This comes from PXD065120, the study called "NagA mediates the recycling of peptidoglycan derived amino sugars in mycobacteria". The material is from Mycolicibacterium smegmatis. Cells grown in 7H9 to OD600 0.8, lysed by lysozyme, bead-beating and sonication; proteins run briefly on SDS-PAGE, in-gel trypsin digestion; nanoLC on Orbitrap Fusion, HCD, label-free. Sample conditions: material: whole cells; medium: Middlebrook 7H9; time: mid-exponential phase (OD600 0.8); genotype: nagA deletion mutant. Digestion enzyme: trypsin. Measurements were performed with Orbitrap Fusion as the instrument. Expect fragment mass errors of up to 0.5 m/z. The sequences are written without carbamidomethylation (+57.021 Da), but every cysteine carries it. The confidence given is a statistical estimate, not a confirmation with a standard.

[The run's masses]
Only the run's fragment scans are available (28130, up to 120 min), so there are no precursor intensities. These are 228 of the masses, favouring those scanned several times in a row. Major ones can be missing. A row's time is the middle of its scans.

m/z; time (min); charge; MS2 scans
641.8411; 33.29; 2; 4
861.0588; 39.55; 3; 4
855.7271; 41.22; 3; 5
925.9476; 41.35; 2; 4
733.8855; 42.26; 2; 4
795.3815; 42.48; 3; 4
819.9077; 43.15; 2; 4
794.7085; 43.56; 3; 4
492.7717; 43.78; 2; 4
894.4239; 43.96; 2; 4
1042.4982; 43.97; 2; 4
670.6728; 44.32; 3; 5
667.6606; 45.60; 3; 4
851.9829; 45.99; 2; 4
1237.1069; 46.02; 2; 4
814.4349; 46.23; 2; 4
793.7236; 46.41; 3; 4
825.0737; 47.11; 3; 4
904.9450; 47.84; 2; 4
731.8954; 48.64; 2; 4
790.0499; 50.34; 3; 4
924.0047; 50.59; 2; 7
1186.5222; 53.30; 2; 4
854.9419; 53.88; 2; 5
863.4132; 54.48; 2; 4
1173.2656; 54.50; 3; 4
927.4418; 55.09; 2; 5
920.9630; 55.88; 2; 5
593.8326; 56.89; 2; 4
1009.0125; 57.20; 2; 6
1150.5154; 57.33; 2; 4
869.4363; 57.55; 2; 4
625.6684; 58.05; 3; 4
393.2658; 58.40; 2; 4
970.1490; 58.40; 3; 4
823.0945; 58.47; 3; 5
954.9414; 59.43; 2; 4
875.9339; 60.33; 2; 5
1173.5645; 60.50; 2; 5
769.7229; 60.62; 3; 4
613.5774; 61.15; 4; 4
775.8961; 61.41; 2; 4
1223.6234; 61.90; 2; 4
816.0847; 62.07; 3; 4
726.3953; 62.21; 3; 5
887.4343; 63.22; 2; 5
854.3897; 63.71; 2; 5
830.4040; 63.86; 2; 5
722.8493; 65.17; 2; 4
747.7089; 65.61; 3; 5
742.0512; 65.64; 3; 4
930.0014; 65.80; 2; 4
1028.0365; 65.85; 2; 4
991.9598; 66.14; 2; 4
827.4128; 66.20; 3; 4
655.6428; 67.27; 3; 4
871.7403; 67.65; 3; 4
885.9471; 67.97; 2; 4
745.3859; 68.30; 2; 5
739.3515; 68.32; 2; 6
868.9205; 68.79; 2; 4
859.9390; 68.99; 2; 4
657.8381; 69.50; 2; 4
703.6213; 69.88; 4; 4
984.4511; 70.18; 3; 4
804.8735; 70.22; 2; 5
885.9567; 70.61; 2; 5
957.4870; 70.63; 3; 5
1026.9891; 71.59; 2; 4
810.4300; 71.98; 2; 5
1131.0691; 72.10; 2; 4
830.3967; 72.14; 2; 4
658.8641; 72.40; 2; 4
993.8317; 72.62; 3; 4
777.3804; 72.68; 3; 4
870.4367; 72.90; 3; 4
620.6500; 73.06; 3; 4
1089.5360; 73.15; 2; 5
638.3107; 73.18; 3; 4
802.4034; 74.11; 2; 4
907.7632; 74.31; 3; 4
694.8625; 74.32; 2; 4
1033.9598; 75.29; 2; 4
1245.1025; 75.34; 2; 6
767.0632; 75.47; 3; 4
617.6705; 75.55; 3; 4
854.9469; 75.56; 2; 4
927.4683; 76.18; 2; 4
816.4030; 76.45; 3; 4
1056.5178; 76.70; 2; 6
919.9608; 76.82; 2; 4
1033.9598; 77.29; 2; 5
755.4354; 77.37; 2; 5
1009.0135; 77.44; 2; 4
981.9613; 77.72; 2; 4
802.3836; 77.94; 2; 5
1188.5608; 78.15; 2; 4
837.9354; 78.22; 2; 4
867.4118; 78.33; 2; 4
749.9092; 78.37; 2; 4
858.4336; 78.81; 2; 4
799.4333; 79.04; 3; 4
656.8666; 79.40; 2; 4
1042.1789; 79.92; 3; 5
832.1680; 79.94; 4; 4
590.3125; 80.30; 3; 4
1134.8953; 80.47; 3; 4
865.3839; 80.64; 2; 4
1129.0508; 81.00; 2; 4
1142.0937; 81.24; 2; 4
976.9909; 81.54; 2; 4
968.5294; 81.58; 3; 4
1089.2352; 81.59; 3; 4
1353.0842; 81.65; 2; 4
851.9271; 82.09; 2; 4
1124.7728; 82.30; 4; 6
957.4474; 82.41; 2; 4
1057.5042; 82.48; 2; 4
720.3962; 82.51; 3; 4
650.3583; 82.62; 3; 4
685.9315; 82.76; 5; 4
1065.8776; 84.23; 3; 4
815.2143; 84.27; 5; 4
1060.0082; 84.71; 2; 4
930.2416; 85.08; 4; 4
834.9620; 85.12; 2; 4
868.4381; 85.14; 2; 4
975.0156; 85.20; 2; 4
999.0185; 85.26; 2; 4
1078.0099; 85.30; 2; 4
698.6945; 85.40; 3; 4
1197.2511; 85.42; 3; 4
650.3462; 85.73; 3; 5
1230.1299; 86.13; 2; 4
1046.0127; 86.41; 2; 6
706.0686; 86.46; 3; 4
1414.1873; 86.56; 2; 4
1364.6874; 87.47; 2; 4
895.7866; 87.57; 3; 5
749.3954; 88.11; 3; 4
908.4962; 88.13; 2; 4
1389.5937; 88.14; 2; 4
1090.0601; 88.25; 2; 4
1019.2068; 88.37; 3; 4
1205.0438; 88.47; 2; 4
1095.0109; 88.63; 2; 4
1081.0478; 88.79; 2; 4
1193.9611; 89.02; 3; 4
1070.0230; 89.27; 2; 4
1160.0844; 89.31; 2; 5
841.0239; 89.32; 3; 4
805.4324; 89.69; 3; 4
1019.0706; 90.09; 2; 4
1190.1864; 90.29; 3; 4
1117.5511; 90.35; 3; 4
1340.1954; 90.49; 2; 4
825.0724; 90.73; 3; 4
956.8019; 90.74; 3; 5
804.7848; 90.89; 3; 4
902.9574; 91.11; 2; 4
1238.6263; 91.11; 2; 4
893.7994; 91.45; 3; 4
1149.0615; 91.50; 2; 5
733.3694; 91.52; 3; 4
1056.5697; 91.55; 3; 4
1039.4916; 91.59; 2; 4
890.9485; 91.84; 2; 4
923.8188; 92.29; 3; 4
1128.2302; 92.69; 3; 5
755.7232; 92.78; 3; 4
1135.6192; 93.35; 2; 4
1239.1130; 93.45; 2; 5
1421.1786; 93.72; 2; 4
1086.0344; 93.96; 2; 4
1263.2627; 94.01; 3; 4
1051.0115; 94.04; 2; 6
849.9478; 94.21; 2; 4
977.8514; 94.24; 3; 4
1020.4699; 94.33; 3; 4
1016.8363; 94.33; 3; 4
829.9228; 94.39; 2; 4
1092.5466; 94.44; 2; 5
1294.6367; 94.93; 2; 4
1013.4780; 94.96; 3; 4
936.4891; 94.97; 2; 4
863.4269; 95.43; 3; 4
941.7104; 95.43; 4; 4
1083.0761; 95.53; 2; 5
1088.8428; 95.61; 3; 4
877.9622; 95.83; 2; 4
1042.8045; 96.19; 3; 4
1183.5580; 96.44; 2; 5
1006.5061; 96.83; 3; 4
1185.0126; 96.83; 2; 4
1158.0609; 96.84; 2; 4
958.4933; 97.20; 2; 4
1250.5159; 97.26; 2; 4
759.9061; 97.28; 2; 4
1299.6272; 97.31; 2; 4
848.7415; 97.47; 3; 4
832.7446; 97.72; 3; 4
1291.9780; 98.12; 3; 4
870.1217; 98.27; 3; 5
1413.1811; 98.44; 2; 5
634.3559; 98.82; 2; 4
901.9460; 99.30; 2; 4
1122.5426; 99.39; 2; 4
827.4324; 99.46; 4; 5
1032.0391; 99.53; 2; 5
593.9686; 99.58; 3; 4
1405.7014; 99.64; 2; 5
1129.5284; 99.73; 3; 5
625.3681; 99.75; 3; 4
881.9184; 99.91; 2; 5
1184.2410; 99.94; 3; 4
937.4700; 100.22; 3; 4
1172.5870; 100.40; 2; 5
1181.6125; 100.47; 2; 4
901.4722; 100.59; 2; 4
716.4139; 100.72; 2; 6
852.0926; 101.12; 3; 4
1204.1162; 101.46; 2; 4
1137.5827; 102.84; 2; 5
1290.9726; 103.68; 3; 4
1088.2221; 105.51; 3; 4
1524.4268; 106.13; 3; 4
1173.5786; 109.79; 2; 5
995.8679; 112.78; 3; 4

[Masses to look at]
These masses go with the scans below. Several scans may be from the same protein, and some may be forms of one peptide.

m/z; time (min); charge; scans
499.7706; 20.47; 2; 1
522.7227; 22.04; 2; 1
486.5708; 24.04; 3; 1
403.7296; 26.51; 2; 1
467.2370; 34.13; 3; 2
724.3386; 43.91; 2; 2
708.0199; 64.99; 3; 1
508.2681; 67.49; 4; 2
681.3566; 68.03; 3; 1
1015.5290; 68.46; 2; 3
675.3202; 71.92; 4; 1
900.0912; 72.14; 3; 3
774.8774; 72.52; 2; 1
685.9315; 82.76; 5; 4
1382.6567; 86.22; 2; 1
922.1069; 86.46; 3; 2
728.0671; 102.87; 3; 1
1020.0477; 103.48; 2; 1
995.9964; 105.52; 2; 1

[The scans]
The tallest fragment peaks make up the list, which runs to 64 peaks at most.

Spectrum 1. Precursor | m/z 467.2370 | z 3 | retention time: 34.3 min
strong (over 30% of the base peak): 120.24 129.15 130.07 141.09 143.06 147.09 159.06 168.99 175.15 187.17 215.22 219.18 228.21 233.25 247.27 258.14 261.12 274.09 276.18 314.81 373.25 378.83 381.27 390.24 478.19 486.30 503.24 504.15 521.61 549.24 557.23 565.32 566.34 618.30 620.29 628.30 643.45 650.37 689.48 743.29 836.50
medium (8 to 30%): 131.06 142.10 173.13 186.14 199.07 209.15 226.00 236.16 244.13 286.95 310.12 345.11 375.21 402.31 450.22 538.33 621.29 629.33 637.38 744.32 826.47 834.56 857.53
Ions assigned: 120.24 immonium F; 129.15 y1-H2O; 147.09 y1; 186.14 b2; 215.22 a3; 226.00 b3-NH3; 276.18 y2; 310.12 b7-H2O++; 390.24 y3; 503.24 y4; 566.34 b6; 637.38 b7; 650.37 y5; 834.56 y7
Plausible peptides: {"ANGDHAAIFLNEK": "high"}
From: Superoxide dismutase [Mn] (sodA, A0R652)

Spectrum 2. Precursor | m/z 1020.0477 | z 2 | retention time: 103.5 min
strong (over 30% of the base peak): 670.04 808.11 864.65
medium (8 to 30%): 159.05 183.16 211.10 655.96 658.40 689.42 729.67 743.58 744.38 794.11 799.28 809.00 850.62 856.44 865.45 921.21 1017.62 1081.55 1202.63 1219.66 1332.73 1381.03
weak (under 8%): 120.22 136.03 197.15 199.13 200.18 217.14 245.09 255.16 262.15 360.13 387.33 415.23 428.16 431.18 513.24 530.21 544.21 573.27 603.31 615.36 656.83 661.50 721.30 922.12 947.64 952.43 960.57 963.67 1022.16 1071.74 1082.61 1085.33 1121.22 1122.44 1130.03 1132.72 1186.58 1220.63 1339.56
Ions assigned: 120.22 immonium F; 183.16 a2; 211.10 b2; 245.09 y2-NH3; 262.15 y2; 387.33 a4; 415.23 b4; 544.21 b5; 603.31 y5; 615.36 a6; 963.67 y17++; 1081.55 y9; 1082.61 y9 13C
Plausible peptides: {"LPFGEVTLTPHMLDLLDK": "fairly high"}
From: Trehalose import ATP-binding protein SugC (sugC, I7FJ82)

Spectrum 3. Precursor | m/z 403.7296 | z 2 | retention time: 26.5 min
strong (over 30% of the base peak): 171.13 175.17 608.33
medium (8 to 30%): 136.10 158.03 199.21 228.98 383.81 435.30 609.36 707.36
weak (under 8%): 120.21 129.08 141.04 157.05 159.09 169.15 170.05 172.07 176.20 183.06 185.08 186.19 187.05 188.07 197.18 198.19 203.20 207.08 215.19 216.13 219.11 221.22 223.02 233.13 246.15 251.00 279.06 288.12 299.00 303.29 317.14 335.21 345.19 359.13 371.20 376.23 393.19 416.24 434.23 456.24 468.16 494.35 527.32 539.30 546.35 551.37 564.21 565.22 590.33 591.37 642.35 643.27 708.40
Ions assigned: 158.03 y1-NH3; 171.13 a2; 175.17 y1; 199.21 b2; 246.15 y2; 376.23 y3-NH3; 393.19 y3; 494.35 y4; 551.37 y5; 590.33 y6-H2O; 608.33 y6; 609.36 y6 13C; 707.36 y7; 708.40 y7 13C
Plausible peptides: {"VVGGTFAR": "high"}
From: AAA_3 ATPase associated with various cellular activities (MSMEI_3066, I7FDE1)

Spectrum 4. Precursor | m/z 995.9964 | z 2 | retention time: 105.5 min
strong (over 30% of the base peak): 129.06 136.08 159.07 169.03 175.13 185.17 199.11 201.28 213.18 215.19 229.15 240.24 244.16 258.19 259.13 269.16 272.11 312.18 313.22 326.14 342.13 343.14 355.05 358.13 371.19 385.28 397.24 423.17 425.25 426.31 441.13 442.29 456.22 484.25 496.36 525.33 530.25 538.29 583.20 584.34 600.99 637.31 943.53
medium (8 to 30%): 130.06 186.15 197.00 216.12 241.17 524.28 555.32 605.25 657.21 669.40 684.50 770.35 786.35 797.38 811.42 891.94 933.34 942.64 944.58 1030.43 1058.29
Ions assigned: 136.08 immonium Y; 185.17 a2; 213.18 b2; 269.16 y2; 385.28 b4; 397.24 y3; 484.25 b5; 555.32 a6; 684.50 b7; 942.64 b9
Plausible peptides: {"IVDGVVTEEPVDIVEQYS": "fairly high"}
From: CysO-cysteine peptidase (MSMEI_4780, I7FR33)

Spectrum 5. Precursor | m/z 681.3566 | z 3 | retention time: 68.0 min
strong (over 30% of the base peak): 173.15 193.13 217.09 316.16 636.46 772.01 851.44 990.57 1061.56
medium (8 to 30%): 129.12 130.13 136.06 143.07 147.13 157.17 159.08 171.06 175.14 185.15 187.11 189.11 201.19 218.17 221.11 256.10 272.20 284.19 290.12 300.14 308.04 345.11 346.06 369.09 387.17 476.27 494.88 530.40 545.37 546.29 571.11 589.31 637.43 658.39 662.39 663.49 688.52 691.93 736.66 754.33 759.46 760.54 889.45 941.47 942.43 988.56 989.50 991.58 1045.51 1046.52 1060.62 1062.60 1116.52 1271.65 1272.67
Ions assigned: 136.06 immonium Y; 175.14 y1; 189.11 a2; 217.09 b2; 316.16 b3; 369.09 b4-H2O; 387.17 b4; 476.27 y4; 494.88 y8++; 530.40 y9++; 589.31 y5; 636.46 y11++; 688.52 y6; 736.66 y13++; 772.01 y14++; 851.44 y7; 988.56 y8; 1271.65 y11; 1272.67 y11 13C
Plausible peptides: {"TDVAIAAEPDAHYVLISTR": "high"}
From: CysO-cysteine peptidase (MSMEI_4780, I7FR33)

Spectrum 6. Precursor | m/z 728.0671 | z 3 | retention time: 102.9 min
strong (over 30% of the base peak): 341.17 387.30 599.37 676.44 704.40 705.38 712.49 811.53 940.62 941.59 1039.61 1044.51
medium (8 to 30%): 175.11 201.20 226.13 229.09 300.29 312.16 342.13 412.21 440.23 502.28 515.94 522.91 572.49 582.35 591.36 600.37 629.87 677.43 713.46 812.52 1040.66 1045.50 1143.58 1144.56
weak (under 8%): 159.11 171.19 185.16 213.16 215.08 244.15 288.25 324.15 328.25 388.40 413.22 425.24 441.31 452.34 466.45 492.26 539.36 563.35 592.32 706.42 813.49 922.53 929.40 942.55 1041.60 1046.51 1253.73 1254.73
Ions assigned: 175.11 y1; 288.25 y2; 300.29 y5++; 312.16 b3-NH3; 387.30 y3; 388.40 y3 13C; 492.26 b4; 502.28 y4; 522.91 b9++; 572.49 b10++; 582.35 y5-NH3; 591.36 b5; 592.32 b5 13C; 599.37 y5; 600.37 y5 13C; 676.44 a6; 704.40 b6; 705.38 b6 13C; 712.49 y6; 713.46 y6 13C; 811.53 y7; 812.52 y7 13C; 922.53 y8-H2O; 929.40 b8; 940.62 y8; 941.59 y8 13C; 1039.61 y9; 1040.66 y9 13C; 1044.51 b9; 1045.50 b9 13C; 1143.58 b10; 1144.56 b10 13C; 1253.73 y11
Plausible peptides: {"GRDYVIPQDVVEVIPDVLR": "high"}
From: AAA_3 ATPase associated with various cellular activities (MSMEI_3066, I7FDE1)

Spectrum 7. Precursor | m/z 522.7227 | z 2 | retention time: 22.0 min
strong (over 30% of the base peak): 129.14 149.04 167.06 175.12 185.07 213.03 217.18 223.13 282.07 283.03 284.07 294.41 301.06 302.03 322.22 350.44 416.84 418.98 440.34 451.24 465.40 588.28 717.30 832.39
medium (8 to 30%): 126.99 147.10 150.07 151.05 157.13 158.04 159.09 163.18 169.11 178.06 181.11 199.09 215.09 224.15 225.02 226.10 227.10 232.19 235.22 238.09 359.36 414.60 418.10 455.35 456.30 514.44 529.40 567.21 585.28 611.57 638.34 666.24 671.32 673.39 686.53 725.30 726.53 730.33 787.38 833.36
Ions assigned: 157.13 y1-H2O; 175.12 y1; 185.07 a2; 213.03 b2; 322.22 y2; 359.36 y5++; 416.84 y6++; 451.24 y3; 465.40 y7++; 588.28 y4; 717.30 y5; 832.39 y6; 833.36 y6 13C
Plausible peptides: {"DPDEHEFR": "high"}
From: CysO-cysteine peptidase (MSMEI_4780, I7FR33)

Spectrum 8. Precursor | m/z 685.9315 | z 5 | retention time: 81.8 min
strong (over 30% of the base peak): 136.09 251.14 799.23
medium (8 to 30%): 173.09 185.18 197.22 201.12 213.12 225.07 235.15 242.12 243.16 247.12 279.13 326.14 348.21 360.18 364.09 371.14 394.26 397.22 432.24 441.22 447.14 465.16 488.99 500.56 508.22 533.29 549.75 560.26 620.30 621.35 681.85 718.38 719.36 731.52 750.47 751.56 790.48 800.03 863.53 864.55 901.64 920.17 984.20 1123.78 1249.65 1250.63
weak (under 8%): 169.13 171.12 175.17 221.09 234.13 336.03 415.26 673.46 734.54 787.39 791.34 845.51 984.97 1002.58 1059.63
Ions assigned: 136.09 immonium Y; 173.09 a2; 201.12 b2; 234.13 y2; 336.03 a3; 364.09 b3; 371.14 y3; 447.14 b4-H2O; 465.16 b4; 508.22 y4; 560.26 b5-H2O; 621.35 y5; 681.85 y12++; 750.47 y6; 751.56 y6 13C; 790.48 b7; 791.34 b7 13C; 799.23 y14++; 863.53 y15++; 864.55 y7; 920.17 y16++; 984.20 y18++; 1249.65 y11; 1250.63 y11 13C
Plausible peptides: {"AEYTLPDLDYDYGALEPHISGQINELHHSK": "high"}
From: Superoxide dismutase [Mn] (sodA, A0R652)

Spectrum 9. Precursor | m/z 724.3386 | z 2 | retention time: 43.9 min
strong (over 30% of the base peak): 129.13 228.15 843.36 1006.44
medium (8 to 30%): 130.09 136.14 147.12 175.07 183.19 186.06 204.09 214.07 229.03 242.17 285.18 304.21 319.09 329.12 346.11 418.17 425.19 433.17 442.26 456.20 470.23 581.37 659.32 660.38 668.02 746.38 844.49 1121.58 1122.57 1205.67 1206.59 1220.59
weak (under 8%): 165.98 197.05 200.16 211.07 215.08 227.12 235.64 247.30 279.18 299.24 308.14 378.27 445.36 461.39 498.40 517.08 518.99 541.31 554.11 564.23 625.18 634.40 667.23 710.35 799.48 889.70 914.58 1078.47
Ions assigned: 136.14 immonium Y; 175.07 y1; 200.16 a2; 211.07 b2-NH3; 228.15 b2; 299.24 a3; 304.21 y2; 425.19 b4-NH3; 433.17 y3; 442.26 b4; 659.32 y5; 668.02 y11++; 746.38 y6; 843.36 y7; 844.49 y7 13C; 1006.44 y8; 1121.58 y9; 1122.57 y9 13C; 1220.59 y10
Plausible peptides: {"LNVDYPSPEEER": "high"}
From: AAA_3 ATPase associated with various cellular activities (MSMEI_3066, I7FDE1)

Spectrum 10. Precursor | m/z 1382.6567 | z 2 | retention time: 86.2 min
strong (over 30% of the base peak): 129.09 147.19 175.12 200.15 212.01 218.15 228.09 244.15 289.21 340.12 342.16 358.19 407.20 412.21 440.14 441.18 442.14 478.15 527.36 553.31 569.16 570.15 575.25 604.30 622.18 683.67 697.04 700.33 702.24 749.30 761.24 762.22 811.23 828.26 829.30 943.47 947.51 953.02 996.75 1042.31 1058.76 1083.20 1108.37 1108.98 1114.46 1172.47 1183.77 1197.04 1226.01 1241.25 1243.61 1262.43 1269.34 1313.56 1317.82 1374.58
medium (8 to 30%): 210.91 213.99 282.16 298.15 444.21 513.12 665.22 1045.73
Ions assigned: 129.09 y1-H2O; 147.19 y1; 200.15 a2; 210.91 b2-NH3; 228.09 b2; 298.15 b3-NH3; 412.21 b4; 553.31 y5; 700.33 y6; 749.30 y14++; 828.26 y7; 829.30 y7 13C; 943.47 y8; 1269.34 y25++; 1313.56 y12
Plausible peptides: {"NLSPNGGDKPTGELAAAIDDQFGSFDK": "fairly high"}
From: Superoxide dismutase [Mn] (sodA, A0R652)

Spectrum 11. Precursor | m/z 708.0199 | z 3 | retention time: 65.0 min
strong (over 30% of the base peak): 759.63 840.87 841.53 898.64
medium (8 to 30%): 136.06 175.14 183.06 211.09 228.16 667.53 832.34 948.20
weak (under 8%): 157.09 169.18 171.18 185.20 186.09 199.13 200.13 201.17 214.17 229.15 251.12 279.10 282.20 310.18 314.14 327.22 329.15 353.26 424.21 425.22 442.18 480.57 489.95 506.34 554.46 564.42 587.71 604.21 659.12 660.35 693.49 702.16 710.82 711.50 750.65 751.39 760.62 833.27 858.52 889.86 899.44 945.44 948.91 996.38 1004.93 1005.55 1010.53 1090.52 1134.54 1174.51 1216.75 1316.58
Relative to scan 9, the neutral mass is about 674.38 Da heavier. The peaks in common include scan 9's b2, b4 and y1. Moved by the same mass, divided by the ion's charge: that scan's y11++ to 1004.93 (y16++ here).
Ions assigned: 136.06 immonium Y; 157.09 y1-H2O; 175.14 y1; 200.13 a2; 211.09 b2-NH3; 228.16 b2; 310.18 b3-NH3; 327.22 b3; 424.21 b4-H2O; 442.18 b4; 489.95 y7++; 554.46 y8++; 564.42 y4; 667.53 y10++; 693.49 y5; 710.82 y11++; 759.63 y12++; 840.87 y13++; 898.64 y14++; 948.20 y15++; 1004.93 y16++
Plausible peptides: {"LNVDYPSPEEEREIIYR": "high"}
From: AAA_3 ATPase associated with various cellular activities (MSMEI_3066, I7FDE1)

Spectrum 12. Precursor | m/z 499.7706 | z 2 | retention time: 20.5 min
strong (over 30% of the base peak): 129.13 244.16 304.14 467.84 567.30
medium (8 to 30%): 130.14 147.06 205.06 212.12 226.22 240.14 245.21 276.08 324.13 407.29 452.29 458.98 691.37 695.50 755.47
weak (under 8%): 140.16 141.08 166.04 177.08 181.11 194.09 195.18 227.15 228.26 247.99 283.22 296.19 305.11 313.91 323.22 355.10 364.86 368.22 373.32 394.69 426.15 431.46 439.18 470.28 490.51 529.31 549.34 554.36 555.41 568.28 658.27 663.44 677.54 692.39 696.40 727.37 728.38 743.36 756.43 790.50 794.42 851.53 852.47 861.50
Ions assigned: 129.13 y1-H2O; 147.06 y1; 177.08 a2; 205.06 b2; 226.22 y2-H2O; 244.16 y2; 276.08 a3; 304.14 b3; 373.32 y3; 452.29 y4-H2O; 470.28 y4; 529.31 b5; 549.34 y5-H2O; 567.30 y5; 568.28 y5 13C; 695.50 y6; 696.40 y6 13C; 727.37 a7; 755.47 b7; 756.43 b7 13C; 794.42 y7; 851.53 y8; 852.47 b8
Plausible peptides: {"M(+15.99)GVKPPEPK": "high"}
From: AAA_3 ATPase associated with various cellular activities (MSMEI_3066, I7FDE1)

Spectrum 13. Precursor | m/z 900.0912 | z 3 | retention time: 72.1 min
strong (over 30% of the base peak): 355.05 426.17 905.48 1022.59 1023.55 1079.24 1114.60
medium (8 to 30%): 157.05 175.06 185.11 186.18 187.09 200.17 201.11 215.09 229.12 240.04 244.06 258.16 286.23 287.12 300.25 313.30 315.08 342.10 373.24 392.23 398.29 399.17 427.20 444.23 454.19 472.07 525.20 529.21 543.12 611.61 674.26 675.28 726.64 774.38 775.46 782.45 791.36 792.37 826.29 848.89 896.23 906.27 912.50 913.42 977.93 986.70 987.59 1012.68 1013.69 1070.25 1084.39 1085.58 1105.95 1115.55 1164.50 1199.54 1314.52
Ions assigned: 157.05 y1-H2O; 175.06 y1; 187.09 b2; 240.04 b3-H2O; 258.16 b3; 286.23 y2-H2O; 355.05 b4-H2O; 373.24 b4; 444.23 a5; 454.19 b5-H2O; 472.07 b5; 525.20 b6-H2O; 543.12 b6 or y10++; 674.26 y6; 726.64 y13++; 775.46 y7; 791.36 y14++; 912.50 y8; 913.42 y8 13C; 986.70 y17++; 1199.54 y11; 1314.52 y12
Plausible peptides: {"EGADVAIAYLDEHDDATHTASLVER": "high"}
From: Short-chain dehydrogenase/reductase SDR (MSMEI_1739, I7G4W0)

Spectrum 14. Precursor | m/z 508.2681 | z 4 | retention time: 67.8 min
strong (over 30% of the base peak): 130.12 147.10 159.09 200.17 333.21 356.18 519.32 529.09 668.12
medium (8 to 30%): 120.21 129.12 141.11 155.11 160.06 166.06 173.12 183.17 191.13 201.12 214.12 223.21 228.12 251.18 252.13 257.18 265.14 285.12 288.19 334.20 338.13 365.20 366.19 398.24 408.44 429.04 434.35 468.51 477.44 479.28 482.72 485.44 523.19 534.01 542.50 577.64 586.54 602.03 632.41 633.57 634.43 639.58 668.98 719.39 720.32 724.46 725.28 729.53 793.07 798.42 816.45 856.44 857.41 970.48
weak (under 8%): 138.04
Ions assigned: 120.21 immonium F; 129.12 y1-H2O; 130.12 y1-NH3; 147.10 y1; 159.09 immonium W; 200.17 a2; 228.12 b2; 333.21 y2; 519.32 y3; 529.09 y13+++; 542.50 y8++; 632.41 y4; 639.58 y10++ or y16+++; 668.12 y11++; 719.39 y5; 724.46 y12++; 793.07 y13++; 856.44 y6; 970.48 y7
Plausible peptides: {"NLAFHLGGHINHSIWWK": "high"}
From: Superoxide dismutase [Mn] (sodA, A0R652)

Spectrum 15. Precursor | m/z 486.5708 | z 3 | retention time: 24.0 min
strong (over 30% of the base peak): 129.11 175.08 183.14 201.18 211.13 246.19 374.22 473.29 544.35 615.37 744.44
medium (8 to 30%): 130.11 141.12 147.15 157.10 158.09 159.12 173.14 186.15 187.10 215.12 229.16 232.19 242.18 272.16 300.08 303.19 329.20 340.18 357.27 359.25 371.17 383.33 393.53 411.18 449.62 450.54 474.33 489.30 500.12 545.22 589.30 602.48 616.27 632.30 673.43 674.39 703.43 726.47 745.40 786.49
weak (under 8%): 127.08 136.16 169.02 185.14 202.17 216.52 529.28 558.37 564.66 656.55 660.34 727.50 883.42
Ions assigned: 129.11 b2; 157.10 y1-H2O; 158.09 y1-NH3; 175.08 y1; 229.16 y2-NH3; 246.19 y2; 359.25 y3; 529.28 b5; 589.30 y5; 656.55 y12-H2O++; 660.34 y6
Plausible peptides: {"GADREPATADDLAR": "high"}
From: Amidohydrolase family protein (MSMEG_0883, A0QQU8)

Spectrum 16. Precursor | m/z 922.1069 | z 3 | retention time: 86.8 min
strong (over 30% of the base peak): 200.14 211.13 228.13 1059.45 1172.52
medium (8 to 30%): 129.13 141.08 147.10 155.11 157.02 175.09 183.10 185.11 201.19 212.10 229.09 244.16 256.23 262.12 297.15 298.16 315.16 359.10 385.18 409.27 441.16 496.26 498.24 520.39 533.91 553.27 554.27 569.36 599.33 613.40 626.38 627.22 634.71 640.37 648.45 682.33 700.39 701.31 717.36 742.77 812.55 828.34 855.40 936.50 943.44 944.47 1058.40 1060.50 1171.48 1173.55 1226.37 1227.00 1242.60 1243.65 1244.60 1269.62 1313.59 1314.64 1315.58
Same neutral mass as scan 10, in a different charge state. The peaks in common include scan 10's b2, y1, y5, y6, y7, y8 and y12.
Ions assigned: 129.13 y1-H2O; 147.10 y1; 200.14 a2; 211.13 b2-NH3; 228.13 b2; 244.16 y2-H2O; 262.12 y2; 297.15 b3-H2O; 298.16 b3-NH3; 315.16 b3; 409.27 y3; 496.26 y4; 498.24 a5; 553.27 y5; 640.37 b7; 700.39 y6; 717.36 b15-H2O++; 828.34 y7; 855.40 a9; 943.44 y8; 1058.40 y9; 1171.48 y10; 1242.60 y11; 1313.59 y12
Plausible peptides: {"NLSPNGGDKPTGELAAAIDDQFGSFDK": "high"}
From: Superoxide dismutase [Mn] (sodA, A0R652)

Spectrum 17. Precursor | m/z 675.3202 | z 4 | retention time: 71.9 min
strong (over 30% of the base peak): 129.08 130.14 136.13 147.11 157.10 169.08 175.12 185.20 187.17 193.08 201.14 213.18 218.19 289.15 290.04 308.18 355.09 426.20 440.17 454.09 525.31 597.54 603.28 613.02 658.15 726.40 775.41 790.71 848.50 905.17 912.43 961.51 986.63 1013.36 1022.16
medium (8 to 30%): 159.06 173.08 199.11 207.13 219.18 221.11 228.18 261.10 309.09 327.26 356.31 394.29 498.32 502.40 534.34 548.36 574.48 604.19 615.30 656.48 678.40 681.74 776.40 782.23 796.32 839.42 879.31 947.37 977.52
Same neutral mass as scan 13, at another charge and at about the same time. The peaks in common include scan 13's y1, y7, y8, y13++ and y17++.
Ions assigned: 136.13 immonium Y; 157.10 y1-H2O; 159.06 a2; 169.08 b2-H2O; 175.12 y1; 187.17 b2 or b4++; 355.09 b4-H2O; 498.32 y4-H2O; 502.40 b10++; 603.28 y5; 615.30 b12-H2O++; 658.15 y12++ or y17+++; 681.74 y18+++; 726.40 y13++; 775.41 y7; 776.40 y7 13C; 790.71 y14++; 839.42 y15-H2O++; 848.50 y15++; 905.17 y16++; 912.43 y8; 977.52 y17-H2O++; 986.63 y17++; 1022.16 y18++
Plausible peptides: {"EGADVAIAYLDEHDDATHTASLVER": "high"}
From: Short-chain dehydrogenase/reductase SDR (MSMEI_1739, I7G4W0)

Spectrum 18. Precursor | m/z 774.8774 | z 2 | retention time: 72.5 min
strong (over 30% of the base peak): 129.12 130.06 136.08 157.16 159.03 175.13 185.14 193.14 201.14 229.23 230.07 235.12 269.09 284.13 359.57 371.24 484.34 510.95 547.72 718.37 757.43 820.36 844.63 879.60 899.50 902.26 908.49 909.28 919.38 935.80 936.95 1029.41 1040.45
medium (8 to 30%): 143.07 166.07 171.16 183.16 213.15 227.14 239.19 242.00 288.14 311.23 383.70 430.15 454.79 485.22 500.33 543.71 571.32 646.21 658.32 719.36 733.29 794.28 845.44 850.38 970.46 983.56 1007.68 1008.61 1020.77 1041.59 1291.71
Ions assigned: 157.16 a2; 159.03 immonium W; 175.13 y1; 185.14 b2; 430.15 y4; 500.33 b4; 646.21 y6; 718.37 y13++
Plausible peptides: {"IAEWSGCVTDAIAR": "medium"}
From: TetR-family protein transcriptional regulator (MSMEG_5190, A0R2P8), if the peptide is right

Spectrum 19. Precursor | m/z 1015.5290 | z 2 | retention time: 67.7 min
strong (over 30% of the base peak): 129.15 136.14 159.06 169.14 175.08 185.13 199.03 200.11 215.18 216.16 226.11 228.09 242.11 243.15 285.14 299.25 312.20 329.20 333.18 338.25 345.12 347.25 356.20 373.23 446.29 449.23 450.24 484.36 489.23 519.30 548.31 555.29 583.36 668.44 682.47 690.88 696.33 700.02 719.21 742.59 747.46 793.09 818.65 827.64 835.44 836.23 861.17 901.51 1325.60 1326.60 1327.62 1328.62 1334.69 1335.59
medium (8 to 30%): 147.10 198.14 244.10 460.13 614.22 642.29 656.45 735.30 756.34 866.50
The same neutral mass as scan 14, at another charge and at about the same time. The peaks in common include scan 14's b2, y1, y2, y3, y5 and y13++.
Ions assigned: 129.15 y1-H2O; 147.10 y1; 159.06 immonium W; 200.11 a2; 228.09 b2; 299.25 b3; 333.18 y2; 446.29 b4; 519.30 y3; 583.36 b5; 614.22 y4-H2O; 656.45 b12++; 696.33 b6; 719.21 y5; 735.30 b7-H2O; 756.34 b14++; 793.09 y13++; 866.50 y14++; 1334.69 y11; 1335.59 y11 13C
Plausible peptides: {"NLAFHLGGHINHSIWWK": "fairly high"}
From: Superoxide dismutase [Mn] (sodA, A0R652)

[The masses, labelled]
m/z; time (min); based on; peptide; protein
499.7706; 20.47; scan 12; M(+15.99)GVKPPEPK; AAA_3 ATPase associated with various cellular activities (I7FDE1)
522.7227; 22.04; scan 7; DPDEHEFR; CysO-cysteine peptidase (I7FR33)
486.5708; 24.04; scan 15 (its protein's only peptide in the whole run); GADREPATADDLAR; Amidohydrolase family protein (A0QQU8) (rests on one peptide)
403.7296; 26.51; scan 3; VVGGTFAR; AAA_3 ATPase associated with various cellular activities (I7FDE1)
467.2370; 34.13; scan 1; ANGDHAAIFLNEK; sodA
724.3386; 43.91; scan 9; LNVDYPSPEEER; AAA_3 ATPase associated with various cellular activities (I7FDE1)
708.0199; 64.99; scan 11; LNVDYPSPEEEREIIYR; AAA_3 ATPase associated with various cellular activities (I7FDE1)
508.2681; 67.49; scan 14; NLAFHLGGHINHSIWWK; sodA
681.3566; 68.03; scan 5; TDVAIAAEPDAHYVLISTR; CysO-cysteine peptidase (I7FR33)
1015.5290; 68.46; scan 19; NLAFHLGGHINHSIWWK; sodA
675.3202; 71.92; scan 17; EGADVAIAYLDEHDDATHTASLVER; Short-chain dehydrogenase/reductase SDR (I7G4W0)
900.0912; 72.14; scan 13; EGADVAIAYLDEHDDATHTASLVER; Short-chain dehydrogenase/reductase SDR (I7G4W0)
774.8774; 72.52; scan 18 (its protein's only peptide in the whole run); IAEWSGCVTDAIAR (uncertain); TetR-family protein transcriptional regulator (A0R2P8), if the peptide is right (rests on one peptide)
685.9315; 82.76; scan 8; AEYTLPDLDYDYGALEPHISGQINELHHSK; sodA
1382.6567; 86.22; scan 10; NLSPNGGDKPTGELAAAIDDQFGSFDK; sodA
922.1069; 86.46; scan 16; NLSPNGGDKPTGELAAAIDDQFGSFDK; sodA
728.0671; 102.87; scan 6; GRDYVIPQDVVEVIPDVLR; AAA_3 ATPase associated with various cellular activities (I7FDE1)
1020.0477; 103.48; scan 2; LPFGEVTLTPHMLDLLDK; sugC
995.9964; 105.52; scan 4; IVDGVVTEEPVDIVEQYS; CysO-cysteine peptidase (I7FR33)

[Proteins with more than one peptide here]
- Scans 1, 8, 10, 14, 16 and 19: 4 peptides of Superoxide dismutase [Mn] (sodA, A0R652). These scans cover residues 2-31 and 52-108 of its 207 residues.
- Scans 3, 6, 9, 11 and 12: 5 peptides of AAA_3 ATPase associated with various cellular activities (MSMEI_3066, I7FDE1). These scans cover residues 103-110, 214-239 and 313-331 of its 387 residues.
- Scans 4, 5 and 7: 3 peptides of CysO-cysteine peptidase (MSMEI_4780, I7FR33). These scans cover residues 91-117 and 121-138 of its 138 residues.